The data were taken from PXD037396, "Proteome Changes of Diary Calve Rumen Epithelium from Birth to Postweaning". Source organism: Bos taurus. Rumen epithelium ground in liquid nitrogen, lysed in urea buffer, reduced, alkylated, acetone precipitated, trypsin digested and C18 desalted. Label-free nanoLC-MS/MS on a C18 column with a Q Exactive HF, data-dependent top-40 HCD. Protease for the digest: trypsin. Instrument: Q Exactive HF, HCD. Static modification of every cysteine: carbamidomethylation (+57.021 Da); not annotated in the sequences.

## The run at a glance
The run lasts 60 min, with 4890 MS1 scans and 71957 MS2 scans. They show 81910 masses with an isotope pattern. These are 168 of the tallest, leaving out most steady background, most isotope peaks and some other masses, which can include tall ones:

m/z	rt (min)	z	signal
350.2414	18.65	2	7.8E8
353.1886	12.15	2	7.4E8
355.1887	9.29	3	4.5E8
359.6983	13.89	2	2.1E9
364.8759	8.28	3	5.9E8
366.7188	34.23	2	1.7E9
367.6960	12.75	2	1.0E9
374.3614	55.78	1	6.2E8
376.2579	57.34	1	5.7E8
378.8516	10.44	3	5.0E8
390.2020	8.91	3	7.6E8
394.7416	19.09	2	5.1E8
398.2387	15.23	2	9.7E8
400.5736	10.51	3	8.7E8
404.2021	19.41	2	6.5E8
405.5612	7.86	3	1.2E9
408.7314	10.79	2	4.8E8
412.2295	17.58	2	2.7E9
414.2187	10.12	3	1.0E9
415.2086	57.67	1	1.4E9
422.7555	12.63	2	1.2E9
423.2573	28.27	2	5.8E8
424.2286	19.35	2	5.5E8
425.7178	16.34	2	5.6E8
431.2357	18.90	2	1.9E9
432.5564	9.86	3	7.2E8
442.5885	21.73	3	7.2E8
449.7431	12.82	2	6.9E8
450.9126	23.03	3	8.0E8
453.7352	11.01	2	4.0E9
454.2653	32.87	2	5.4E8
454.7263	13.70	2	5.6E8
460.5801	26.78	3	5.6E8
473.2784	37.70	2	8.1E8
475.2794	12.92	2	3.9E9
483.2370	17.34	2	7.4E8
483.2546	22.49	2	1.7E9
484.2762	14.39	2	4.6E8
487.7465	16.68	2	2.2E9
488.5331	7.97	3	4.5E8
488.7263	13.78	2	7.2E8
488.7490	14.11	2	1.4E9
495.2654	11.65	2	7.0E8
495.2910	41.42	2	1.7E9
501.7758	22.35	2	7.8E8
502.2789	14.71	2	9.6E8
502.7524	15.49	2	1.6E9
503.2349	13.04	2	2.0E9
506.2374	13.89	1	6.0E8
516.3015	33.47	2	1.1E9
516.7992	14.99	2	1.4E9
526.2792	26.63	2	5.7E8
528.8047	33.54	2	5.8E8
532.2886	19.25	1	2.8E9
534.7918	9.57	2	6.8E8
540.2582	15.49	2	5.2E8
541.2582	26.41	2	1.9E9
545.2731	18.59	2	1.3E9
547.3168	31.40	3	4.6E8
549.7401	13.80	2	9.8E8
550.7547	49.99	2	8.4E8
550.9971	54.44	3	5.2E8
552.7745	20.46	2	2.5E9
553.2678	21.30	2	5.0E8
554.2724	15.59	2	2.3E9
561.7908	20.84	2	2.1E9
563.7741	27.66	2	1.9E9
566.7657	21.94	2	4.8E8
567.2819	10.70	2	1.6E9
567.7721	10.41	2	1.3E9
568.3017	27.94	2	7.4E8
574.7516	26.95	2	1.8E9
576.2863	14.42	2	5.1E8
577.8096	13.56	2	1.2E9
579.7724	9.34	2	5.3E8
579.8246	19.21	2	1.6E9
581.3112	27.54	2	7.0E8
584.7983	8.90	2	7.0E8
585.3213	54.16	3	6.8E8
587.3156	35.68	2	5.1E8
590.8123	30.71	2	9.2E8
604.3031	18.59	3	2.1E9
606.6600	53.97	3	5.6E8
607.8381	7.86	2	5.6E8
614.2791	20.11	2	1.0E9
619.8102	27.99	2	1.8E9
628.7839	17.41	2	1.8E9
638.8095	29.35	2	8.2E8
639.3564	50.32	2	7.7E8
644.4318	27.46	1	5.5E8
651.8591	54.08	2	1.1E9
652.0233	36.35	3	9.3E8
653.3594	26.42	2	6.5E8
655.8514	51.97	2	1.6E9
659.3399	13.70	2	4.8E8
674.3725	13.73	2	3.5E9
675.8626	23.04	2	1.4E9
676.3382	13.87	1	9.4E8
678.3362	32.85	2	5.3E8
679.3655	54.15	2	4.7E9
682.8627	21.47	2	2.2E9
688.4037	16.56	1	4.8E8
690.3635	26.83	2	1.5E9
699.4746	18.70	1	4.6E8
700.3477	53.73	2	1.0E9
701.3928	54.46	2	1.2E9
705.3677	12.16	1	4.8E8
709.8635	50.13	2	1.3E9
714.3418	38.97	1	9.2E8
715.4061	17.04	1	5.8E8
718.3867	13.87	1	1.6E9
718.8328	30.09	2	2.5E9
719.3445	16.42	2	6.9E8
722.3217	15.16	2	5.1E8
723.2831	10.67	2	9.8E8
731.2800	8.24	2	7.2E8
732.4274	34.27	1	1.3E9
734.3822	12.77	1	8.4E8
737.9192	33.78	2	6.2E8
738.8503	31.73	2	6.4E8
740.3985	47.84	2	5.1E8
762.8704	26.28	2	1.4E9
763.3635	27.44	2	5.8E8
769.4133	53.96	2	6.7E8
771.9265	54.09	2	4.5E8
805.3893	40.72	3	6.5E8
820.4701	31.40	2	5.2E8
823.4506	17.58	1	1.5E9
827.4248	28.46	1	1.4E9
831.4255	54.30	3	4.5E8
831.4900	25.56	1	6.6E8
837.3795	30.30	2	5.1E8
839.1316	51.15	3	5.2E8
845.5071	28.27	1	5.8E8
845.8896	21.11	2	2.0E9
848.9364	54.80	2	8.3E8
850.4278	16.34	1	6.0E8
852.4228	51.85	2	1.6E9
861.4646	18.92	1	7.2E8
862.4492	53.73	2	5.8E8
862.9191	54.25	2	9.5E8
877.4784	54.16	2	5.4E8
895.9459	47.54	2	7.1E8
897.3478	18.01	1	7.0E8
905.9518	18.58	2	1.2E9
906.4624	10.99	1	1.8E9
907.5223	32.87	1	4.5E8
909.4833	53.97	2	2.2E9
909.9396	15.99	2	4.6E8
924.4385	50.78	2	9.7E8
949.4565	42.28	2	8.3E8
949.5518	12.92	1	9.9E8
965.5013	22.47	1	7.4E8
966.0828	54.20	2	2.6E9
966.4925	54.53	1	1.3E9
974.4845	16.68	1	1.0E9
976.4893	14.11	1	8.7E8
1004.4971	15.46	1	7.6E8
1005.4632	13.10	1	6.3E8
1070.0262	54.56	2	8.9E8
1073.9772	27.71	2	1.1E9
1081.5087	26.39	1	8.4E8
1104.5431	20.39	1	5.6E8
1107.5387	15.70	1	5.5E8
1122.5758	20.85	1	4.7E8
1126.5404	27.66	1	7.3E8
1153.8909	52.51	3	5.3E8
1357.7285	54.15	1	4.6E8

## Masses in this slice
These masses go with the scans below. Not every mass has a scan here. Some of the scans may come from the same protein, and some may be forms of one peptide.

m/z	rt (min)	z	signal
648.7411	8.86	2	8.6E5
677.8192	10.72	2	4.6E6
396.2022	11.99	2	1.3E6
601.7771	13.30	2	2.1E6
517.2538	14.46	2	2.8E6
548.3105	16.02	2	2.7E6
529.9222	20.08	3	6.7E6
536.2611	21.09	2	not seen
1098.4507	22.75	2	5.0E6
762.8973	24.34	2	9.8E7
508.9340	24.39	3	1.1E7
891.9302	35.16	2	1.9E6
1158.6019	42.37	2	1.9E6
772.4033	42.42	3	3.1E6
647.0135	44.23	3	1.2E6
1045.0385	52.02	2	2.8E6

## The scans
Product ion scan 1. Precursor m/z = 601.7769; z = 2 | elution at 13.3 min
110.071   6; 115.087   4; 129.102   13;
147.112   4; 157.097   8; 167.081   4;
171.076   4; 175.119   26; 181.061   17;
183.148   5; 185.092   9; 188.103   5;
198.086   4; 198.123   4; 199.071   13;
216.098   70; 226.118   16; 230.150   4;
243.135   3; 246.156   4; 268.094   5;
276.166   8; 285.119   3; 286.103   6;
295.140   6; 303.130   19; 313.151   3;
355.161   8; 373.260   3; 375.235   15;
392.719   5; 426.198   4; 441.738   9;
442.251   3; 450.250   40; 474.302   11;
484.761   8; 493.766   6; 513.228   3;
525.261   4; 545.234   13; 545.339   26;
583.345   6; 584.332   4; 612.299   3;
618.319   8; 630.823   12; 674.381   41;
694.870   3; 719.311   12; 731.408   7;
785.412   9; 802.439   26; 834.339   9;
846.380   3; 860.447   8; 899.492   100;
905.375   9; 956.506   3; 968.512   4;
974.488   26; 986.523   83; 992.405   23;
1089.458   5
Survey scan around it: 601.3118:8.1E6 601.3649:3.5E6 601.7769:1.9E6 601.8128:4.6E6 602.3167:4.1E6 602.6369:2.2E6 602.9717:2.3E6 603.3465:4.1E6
Candidate sequences: {"LPSADGTCPER": "strong"}
Source protein: Agrin (AGRN, A0A3Q1LTY7)
Explained peaks: 175.119 (y(1)) | 719.311 (y(6)) | 834.339 (y(7)) | 905.375 (y(8)) | 992.405 (y(9)) | 1089.458 (y(10)) | 545.234 (y(10)++) | 183.148 (a(2))

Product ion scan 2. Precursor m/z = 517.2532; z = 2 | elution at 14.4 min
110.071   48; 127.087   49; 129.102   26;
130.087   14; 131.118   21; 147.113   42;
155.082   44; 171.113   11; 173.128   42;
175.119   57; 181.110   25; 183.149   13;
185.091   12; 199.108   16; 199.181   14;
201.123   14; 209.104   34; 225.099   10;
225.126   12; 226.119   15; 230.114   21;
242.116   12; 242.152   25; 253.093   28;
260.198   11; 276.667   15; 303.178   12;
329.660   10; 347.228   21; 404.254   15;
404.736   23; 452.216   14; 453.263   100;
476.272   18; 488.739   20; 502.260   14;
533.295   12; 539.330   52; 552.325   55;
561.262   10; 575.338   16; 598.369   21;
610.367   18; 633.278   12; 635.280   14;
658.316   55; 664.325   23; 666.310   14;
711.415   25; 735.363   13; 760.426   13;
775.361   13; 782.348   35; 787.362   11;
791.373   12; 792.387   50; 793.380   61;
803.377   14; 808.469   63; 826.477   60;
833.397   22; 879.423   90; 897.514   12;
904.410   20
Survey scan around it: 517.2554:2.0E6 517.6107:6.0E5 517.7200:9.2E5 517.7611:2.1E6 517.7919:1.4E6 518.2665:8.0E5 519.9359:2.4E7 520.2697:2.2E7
Candidate sequences: {"GPSGCVESLK": "very strong"}
Source protein: Glutamine--tRNA ligase (QARS1, Q3MHH4)
Explained peaks: 147.113 (y(1)) | 260.198 (y(2)) | 347.228 (y(3)) | 476.272 (y(4)) | 575.338 (y(5)) | 735.363 (y(6)) | 792.387 (y(7)) | 879.423 (y(8)) | 488.739 (y(9)++) | 155.082 (b(2)) | 242.116 (b(3)) | 129.102 (y(1)-H2O) | 130.087 (y(1)-NH3) | 775.361 (y(7)-NH3) | 127.087 (a(2))

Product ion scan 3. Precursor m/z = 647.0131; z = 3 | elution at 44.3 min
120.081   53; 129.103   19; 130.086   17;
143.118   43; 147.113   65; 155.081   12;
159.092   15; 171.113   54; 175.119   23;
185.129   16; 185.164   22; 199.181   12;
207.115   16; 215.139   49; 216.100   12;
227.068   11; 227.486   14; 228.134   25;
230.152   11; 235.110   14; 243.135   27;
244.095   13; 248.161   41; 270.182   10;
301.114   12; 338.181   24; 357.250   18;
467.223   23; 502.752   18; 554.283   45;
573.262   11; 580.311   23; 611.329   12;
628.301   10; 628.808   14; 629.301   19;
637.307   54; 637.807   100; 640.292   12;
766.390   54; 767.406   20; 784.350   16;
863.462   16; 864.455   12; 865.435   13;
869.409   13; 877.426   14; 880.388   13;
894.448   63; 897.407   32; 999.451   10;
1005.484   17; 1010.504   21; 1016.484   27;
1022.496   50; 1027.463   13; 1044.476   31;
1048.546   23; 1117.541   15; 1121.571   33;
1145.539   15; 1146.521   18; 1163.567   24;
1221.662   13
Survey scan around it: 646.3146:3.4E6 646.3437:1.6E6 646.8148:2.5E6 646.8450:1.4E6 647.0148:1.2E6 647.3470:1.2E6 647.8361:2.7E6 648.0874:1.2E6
Candidate sequences: {"FSQELLSN(deam)GQLNHLPLK": "very weak", "FSQELLSNGQLN(deam)HLPLK": "very weak"}
Source protein: Nucleolar transcription factor 1 (UBTF, F1MCZ7), if the peptide is right
Explained peaks, taking the likeliest candidate: 147.113 (y(1)) | 357.250 (y(3)) | 1221.662 (y(11)) | 611.329 (y(11)++) | 235.110 (b(2)) | 129.103 (y(1)-H2O) | 130.086 (y(1)-NH3) | 207.115 (a(2)) | 120.081 (F immonium)

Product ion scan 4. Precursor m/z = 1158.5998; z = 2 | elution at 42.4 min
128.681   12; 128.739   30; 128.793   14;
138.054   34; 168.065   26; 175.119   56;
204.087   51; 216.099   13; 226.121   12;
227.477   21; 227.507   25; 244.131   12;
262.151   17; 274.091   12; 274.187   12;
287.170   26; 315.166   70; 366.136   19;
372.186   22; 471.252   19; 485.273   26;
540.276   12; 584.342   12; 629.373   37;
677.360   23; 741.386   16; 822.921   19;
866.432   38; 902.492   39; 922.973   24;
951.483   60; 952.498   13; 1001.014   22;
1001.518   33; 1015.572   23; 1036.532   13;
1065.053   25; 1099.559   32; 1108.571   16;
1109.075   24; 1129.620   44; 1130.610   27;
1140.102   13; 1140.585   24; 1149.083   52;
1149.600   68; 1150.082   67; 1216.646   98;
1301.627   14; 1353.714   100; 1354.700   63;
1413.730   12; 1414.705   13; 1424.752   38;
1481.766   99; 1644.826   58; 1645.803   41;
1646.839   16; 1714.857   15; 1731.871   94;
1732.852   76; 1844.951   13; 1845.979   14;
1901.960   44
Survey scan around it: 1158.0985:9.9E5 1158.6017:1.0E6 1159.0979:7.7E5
Candidate sequences: {"VSGAVGLSYGAHSNLCINQIVR picked at isotope +1": "very strong"}
Source protein: Isovaleryl-CoA dehydrogenase, mitochondrial (IVD, Q3SZI8)
Explained peaks: 175.119 (y(1)) | 274.187 (y(2)) | 629.373 (y(5)) | 902.492 (y(7)) | 1015.572 (y(8)) | 1129.620 (y(9)) | 1216.646 (y(10)) | 1353.714 (y(11)) | 677.360 (y(11)++) | 1424.752 (y(12)) | 1481.766 (y(13)) | 741.386 (y(13)++) | 1644.826 (y(14)) | 822.921 (y(14)++) | 1731.871 (y(15)) | 866.432 (y(15)++) | 1844.951 (y(16)) | 922.973 (y(16)++) | 1901.960 (y(17)) | 951.483 (y(17)++) | 1001.014 (y(18)++) | 1036.532 (y(19)++) | 1065.053 (y(20)++) | 1108.571 (y(21)++) | 244.131 (b(3)) | 315.166 (b(4)) | 471.252 (b(6)) | 584.342 (b(7)) | 1099.559 (b(12)) | 1413.730 (b(15)) | 1714.857 (y(15)-NH3) | 226.121 (b(3)-H2O) | 287.170 (a(4)) | 1149.083 (p-H2O++) | 1149.600 (p-NH3++) | 216.099 (internal SGA) | 1001.518 (y(18)++ isotope) | 1109.075 (y(21)++ isotope)

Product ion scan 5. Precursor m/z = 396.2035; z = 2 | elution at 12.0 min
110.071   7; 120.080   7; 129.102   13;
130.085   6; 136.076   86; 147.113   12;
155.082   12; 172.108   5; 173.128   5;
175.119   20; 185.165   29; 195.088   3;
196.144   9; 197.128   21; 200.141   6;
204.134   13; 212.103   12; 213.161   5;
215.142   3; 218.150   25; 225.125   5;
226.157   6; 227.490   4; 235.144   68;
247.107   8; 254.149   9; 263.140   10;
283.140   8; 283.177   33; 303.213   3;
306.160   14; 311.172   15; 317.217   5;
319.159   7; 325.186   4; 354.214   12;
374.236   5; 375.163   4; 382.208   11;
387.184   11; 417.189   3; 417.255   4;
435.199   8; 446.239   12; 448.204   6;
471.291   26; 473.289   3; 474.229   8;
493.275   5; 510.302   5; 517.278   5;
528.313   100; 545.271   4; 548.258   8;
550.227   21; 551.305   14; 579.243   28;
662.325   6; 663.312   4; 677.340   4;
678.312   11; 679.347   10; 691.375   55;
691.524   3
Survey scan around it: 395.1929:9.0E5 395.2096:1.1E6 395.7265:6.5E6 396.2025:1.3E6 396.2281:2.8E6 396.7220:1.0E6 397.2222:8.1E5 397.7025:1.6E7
Candidate sequences: {"LVMEDGK": "strong"}
Source protein: Glutamine--tRNA ligase (QARS1, Q3MHH4)
Explained peaks: 147.113 (y(1)) | 204.134 (y(2)) | 319.159 (y(3)) | 448.204 (y(4)) | 579.243 (y(5)) | 678.312 (y(6)) | 213.161 (b(2)) | 129.102 (y(1)-H2O) | 130.085 (y(1)-NH3) | 185.165 (a(2))

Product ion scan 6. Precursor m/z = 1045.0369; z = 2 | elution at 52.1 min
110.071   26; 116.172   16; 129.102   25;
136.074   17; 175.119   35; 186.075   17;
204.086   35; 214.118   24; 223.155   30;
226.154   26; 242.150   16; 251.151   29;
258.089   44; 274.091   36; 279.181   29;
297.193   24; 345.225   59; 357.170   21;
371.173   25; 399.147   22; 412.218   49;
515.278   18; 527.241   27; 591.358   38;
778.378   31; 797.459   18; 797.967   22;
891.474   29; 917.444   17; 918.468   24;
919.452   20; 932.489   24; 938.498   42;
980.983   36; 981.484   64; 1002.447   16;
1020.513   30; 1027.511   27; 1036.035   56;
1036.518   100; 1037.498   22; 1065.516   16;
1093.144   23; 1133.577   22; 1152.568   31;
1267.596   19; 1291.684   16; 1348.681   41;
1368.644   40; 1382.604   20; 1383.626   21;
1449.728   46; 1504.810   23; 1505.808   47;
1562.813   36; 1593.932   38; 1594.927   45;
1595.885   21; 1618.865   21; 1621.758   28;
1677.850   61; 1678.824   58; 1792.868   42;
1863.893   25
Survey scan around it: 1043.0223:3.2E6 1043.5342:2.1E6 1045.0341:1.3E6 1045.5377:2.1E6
Candidate sequences: {"KPANDITSQLEINFGDLGR picked at isotope +1": "strong"}
Explained peaks: 175.119 (y(1)) | 345.225 (y(3)) | 778.378 (y(7)) | 891.474 (y(8)) | 1020.513 (y(9)) | 1133.577 (y(10)) | 1348.681 (y(12)) | 1449.728 (y(13)) | 1562.813 (y(14)) | 1677.850 (y(15)) | 226.154 (b(2)) | 297.193 (b(3)) | 279.181 (b(3)-H2O) | 1036.035 (p-NH3++)

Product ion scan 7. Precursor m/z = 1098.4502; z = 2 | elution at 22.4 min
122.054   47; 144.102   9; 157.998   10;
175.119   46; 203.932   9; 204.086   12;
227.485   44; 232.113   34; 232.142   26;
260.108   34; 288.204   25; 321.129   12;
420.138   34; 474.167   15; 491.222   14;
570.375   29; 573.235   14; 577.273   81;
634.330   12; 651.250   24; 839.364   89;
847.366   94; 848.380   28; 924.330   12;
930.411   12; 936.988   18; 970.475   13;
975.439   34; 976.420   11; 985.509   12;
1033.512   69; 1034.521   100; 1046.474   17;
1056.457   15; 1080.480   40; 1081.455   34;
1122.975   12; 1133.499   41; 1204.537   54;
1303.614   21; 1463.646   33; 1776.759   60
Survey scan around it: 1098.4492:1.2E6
Candidate sequences: {"CVCPSECVASAQPVCGSDGR": "very strong"}
Source protein: Agrin (AGRN, A0A3Q1LTY7)
Explained peaks: 175.119 (y(1)) | 232.142 (y(2)) | 491.222 (y(5)) | 651.250 (y(6)) | 847.366 (y(8)) | 975.439 (y(9)) | 1046.474 (y(10)) | 1133.499 (y(11)) | 1204.537 (y(12)) | 1303.614 (y(13)) | 1463.646 (y(14)) | 1776.759 (y(17)) | 260.108 (b(2)) | 420.138 (b(3)) | 232.113 (a(2)) | 474.167 (internal CPSE) | 573.235 (internal PSECV)

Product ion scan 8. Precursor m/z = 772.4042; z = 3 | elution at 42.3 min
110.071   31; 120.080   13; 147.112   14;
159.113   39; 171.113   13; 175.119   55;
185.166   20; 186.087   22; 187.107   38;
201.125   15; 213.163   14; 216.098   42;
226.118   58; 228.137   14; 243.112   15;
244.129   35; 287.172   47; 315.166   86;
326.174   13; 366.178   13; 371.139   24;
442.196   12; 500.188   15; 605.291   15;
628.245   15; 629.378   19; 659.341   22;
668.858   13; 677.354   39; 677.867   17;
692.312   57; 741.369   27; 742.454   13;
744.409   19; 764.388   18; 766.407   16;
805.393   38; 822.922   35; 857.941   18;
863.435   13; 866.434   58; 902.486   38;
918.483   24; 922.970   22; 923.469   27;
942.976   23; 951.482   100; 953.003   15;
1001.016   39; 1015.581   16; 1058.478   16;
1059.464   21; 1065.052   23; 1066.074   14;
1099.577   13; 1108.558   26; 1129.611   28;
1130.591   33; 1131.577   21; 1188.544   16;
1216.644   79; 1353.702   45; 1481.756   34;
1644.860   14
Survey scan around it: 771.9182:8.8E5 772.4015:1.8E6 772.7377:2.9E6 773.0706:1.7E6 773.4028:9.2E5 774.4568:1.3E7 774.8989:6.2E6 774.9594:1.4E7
Candidate sequences: {"VSGAVGLSYGAHSNLCINQIVR": "very strong"}
Source protein: Isovaleryl-CoA dehydrogenase, mitochondrial (IVD, Q3SZI8)
Explained peaks: 175.119 (y(1)) | 629.378 (y(5)) | 742.454 (y(6)) | 902.486 (y(7)) | 1015.581 (y(8)) | 1129.611 (y(9)) | 1216.644 (y(10)) | 1353.702 (y(11)) | 677.354 (y(11)++) | 1481.756 (y(13)) | 822.922 (y(14)++) | 866.434 (y(15)++) | 922.970 (y(16)++) | 951.482 (y(17)++) | 1001.016 (y(18)++) | 1065.052 (y(20)++) | 1108.558 (y(21)++) | 187.107 (b(2)) | 244.129 (b(3)) | 315.166 (b(4)) | 942.976 (y(17)-NH3++) | 226.118 (b(3)-H2O) | 159.113 (a(2)) | 287.172 (a(4)) | 766.407 (p-H2O+++) | 171.113 (internal AV) | 216.098 (internal SGA) | 110.071 (H immonium) | 923.469 (y(16)++ isotope)

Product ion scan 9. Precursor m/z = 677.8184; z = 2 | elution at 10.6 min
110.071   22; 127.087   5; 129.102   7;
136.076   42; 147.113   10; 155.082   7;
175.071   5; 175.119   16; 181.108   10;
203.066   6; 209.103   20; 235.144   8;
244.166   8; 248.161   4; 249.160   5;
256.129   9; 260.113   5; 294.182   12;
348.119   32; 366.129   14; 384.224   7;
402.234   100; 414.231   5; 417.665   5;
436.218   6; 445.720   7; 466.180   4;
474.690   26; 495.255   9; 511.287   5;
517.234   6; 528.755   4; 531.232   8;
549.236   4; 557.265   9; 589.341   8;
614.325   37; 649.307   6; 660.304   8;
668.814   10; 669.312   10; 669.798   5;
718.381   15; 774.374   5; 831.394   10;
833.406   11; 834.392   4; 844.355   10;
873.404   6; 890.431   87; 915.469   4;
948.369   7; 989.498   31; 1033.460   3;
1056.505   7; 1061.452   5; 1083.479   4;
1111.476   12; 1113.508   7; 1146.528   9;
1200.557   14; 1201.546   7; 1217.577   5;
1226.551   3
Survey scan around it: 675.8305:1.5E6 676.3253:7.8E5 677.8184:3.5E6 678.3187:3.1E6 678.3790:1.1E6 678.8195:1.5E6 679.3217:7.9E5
Candidate sequences: {"HACAHQENIFK": "strong"}
Source protein: Agrin (AGRN, A0A3Q1LTY7)
Explained peaks: 147.113 (y(1)) | 294.182 (y(2)) | 915.469 (y(7)) | 1146.528 (y(9)) | 1217.577 (y(10)) | 209.103 (b(2)) | 417.665 (b(7)++) | 948.369 (b(8)) | 474.690 (b(8)++) | 1061.452 (b(9)) | 531.232 (b(9)++) | 129.102 (y(1)-H2O) | 1200.557 (y(10)-NH3) | 466.180 (b(8)-NH3++) | 181.108 (a(2)) | 1033.460 (a(9)) | 668.814 (p-H2O++) | 669.312 (p-NH3++) | 110.071 (H immonium)

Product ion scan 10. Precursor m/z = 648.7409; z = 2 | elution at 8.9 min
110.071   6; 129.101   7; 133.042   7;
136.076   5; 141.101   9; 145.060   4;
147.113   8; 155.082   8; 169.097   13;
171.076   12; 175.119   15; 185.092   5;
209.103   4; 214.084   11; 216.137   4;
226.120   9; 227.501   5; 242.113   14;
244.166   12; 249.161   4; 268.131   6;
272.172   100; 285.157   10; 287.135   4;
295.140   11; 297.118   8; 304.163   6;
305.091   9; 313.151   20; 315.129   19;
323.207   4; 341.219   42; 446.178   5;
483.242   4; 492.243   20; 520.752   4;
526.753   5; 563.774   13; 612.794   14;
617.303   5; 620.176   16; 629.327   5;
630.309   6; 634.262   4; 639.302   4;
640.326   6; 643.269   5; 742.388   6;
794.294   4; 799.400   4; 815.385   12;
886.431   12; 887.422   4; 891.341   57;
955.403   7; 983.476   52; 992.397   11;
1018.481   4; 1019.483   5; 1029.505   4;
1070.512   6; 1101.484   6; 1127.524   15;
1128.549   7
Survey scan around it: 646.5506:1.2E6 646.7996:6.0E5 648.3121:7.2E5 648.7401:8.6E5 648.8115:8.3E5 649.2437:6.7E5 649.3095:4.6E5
Candidate sequences: {"SGCTPCSCDPR": "very strong"}
Source protein: Agrin (AGRN, A0A3Q1LTY7)
Explained peaks: 175.119 (y(1)) | 272.172 (y(2)) | 634.262 (y(5)) | 794.294 (y(6)) | 891.341 (y(7)) | 446.178 (y(7)++) | 992.397 (y(8)) | 145.060 (b(2)) | 305.091 (b(3)) | 133.042 (C(cam) immonium)
Likely interfering peptide: APGSPAGEGSGSPPK (2+, m/z 648.31): 147.113 (y(1)) | 169.097 (b(2)) | 226.120 (b(3)) | 244.166 (y(2)) | 313.151 (b(4)) | 341.219 (y(3)) | 629.327 (y(7)) | 815.385 (y(9)) | 886.431 (y(10)) | 983.476 (y(11)) | 1070.512 (y(12))

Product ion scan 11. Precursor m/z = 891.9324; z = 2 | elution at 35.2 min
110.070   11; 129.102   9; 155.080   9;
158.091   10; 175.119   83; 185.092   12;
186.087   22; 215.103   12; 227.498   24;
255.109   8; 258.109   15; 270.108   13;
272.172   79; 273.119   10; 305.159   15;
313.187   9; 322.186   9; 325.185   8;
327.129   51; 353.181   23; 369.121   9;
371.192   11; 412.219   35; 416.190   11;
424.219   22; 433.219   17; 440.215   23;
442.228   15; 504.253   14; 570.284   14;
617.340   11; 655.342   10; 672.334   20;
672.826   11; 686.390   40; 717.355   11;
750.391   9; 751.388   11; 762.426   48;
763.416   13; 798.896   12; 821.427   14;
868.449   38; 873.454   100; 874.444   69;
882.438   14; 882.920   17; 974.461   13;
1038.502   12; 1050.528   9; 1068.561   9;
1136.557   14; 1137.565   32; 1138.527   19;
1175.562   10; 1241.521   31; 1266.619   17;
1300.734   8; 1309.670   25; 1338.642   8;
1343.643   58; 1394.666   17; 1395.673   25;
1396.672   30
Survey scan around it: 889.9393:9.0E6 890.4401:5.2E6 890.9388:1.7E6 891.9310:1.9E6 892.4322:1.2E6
Candidate sequences: {"DPGGIPAGSTDEPPMLTK": "strong"}
Source protein: BAF chromatin remodeling complex subunit BCL7C (BCL7C, A0AAF6DMI7)
Explained peaks: 686.390 (y(6)) | 1175.562 (y(11)) | 1343.643 (y(13)) | 672.334 (y(13)++) | 270.108 (b(3)) | 327.129 (b(4)) | 440.215 (b(5)) | 129.102 (y(1)-H2O) | 185.092 (a(2)) | 412.219 (a(5)) | 882.920 (p-H2O++)

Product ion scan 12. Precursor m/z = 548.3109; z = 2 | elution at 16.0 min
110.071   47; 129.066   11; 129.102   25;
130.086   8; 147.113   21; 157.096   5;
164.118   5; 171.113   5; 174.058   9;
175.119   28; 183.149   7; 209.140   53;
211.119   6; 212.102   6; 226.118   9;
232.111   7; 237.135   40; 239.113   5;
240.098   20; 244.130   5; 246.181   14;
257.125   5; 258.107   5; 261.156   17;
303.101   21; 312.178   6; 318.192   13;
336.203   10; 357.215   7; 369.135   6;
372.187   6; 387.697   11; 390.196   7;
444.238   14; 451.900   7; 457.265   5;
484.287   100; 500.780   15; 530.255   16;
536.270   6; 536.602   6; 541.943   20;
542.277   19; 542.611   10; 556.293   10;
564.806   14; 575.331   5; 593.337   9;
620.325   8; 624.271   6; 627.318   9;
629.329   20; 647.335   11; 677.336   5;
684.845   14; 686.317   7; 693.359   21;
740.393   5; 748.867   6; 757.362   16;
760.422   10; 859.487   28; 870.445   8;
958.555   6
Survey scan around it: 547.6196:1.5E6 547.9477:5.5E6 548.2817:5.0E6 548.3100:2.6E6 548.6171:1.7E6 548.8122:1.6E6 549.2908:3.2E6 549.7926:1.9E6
Candidate sequences: {"HVVLGSIENK": "very strong"}
Source protein: N-alpha-acetyltransferase 10 (NAA10, Q2KI14)
Explained peaks: 147.113 (y(1)) | 261.156 (y(2)) | 390.196 (y(3)) | 647.335 (y(6)) | 760.422 (y(7)) | 859.487 (y(8)) | 958.555 (y(9)) | 237.135 (b(2)) | 336.203 (b(3)) | 593.337 (b(6)) | 129.102 (y(1)-H2O) | 130.086 (y(1)-NH3) | 244.130 (y(2)-NH3) | 372.187 (y(3)-H2O) | 629.329 (y(6)-H2O) | 318.192 (b(3)-H2O) | 575.331 (b(6)-H2O) | 209.140 (a(2)) | 357.215 (internal VLGS) | 110.071 (H immonium)

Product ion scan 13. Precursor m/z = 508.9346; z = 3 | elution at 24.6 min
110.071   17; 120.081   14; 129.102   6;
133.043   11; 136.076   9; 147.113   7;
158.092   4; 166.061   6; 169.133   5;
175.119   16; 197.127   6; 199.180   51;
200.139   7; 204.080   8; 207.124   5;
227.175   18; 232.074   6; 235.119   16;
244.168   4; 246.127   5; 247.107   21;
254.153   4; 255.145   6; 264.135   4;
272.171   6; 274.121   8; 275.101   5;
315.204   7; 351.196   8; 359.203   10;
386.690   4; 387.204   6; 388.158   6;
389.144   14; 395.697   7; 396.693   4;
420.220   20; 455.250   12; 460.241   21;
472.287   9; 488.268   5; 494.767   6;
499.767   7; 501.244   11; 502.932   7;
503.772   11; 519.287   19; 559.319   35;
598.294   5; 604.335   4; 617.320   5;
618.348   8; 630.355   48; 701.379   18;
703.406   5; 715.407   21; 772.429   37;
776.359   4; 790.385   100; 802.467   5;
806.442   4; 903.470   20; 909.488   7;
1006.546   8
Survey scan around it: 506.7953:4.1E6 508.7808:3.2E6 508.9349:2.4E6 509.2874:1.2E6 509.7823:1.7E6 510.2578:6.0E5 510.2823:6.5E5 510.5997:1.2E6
Candidate sequences: {"QYNIPHGPVVGSTR": "very strong"}
Source protein: EMD protein (EMD, Q3SX08)
Explained peaks: 175.119 (y(1)) | 420.220 (y(4)) | 519.287 (y(5)) | 618.348 (y(6)) | 715.407 (y(7)) | 772.429 (y(8)) | 909.488 (y(9)) | 455.250 (y(9)++) | 1006.546 (y(10)) | 503.772 (y(10)++) | 158.092 (y(1)-NH3) | 494.767 (y(10)-H2O++) | 274.121 (b(2)-H2O) | 275.101 (b(2)-NH3) | 388.158 (b(3)-H2O) | 389.144 (b(3)-NH3) | 501.244 (b(4)-H2O) | 598.294 (b(5)-H2O) | 396.693 (b(7)-H2O++) | 264.135 (a(2)) | 502.932 (p-H2O+++) | 110.071 (H immonium) | 136.076 (Y immonium)
Likely interfering peptide: ILCASLSPR (2+, m/z 508.78): 227.175 (b(2)) | 272.171 (y(2)) | 359.203 (y(3)) | 387.204 (b(3)) | 472.287 (y(4)) | 559.319 (y(5)) | 630.355 (y(6)) | 790.385 (y(7)) | 903.470 (y(8))

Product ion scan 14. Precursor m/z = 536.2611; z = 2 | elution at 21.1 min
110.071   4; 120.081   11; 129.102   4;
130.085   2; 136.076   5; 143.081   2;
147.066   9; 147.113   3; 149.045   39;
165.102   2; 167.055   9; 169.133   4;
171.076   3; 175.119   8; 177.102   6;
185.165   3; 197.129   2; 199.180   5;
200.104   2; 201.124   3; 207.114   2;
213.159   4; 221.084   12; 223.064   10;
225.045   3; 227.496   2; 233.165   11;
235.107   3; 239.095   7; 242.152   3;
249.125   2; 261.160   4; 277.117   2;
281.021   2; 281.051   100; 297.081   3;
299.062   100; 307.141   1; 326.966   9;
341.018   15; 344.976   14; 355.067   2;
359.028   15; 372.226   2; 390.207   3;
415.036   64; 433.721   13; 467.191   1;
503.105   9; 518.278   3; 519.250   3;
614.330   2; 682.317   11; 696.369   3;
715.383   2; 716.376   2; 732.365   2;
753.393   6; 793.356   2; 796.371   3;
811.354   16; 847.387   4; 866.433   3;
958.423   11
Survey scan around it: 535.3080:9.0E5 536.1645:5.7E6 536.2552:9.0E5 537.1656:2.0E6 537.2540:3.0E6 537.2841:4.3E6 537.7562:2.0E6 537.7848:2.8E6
Candidate sequences: {"IFEYESQR": "strong"}
Source protein: EMD protein (EMD, Q3SX08)
Explained peaks: 175.119 (y(1)) | 519.250 (y(4)) | 811.354 (y(6)) | 958.423 (y(7)) | 261.160 (b(2)) | 390.207 (b(3)) | 682.317 (b(5)) | 793.356 (y(6)-H2O) | 233.165 (a(2)) | 120.081 (F immonium) | 136.076 (Y immonium)

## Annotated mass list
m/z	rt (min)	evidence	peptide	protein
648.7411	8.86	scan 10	SGCTPCSCDPR	AGRN
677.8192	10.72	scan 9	HACAHQENIFK	AGRN
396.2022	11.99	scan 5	LVMEDGK	QARS1
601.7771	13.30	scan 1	LPSADGTCPER	AGRN
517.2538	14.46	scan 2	GPSGCVESLK	QARS1
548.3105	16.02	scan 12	HVVLGSIENK	NAA10
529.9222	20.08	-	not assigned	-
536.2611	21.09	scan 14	IFEYESQR	EMD
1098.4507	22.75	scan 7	CVCPSECVASAQPVCGSDGR	AGRN
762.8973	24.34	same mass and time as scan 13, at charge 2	QYNIPHGPVVGSTR	EMD
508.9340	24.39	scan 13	QYNIPHGPVVGSTR	EMD
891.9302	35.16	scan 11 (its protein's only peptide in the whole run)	DPGGIPAGSTDEPPMLTK	BCL7C (rests on one peptide)
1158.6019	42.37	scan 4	VSGAVGLSYGAHSNLCINQIVR picked at isotope +1	IVD
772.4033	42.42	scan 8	VSGAVGLSYGAHSNLCINQIVR	IVD
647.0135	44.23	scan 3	FSQELLSN(deam)GQLNHLPLK (only a guess)	UBTF, if the peptide is right
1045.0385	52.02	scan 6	KPANDITSQLEINFGDLGR picked at isotope +1	-

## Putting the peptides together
- Scans 1, 7, 9 and 10: 4 peptides of Agrin (AGRN, A0A3Q1LTY7). These scans cover residues 26-36, 303-313, 555-574 and 844-854 of its 2068 residues.
- Scans 2 and 5: 2 peptides of Glutamine--tRNA ligase (QARS1, Q3MHH4). These scans cover residues 406-412 and 653-662 of its 775 residues.
- Scans 13 and 14: 2 peptides of EMD protein (EMD, Q3SX08). These scans cover residues 18-31 and 38-45 of its 261 residues.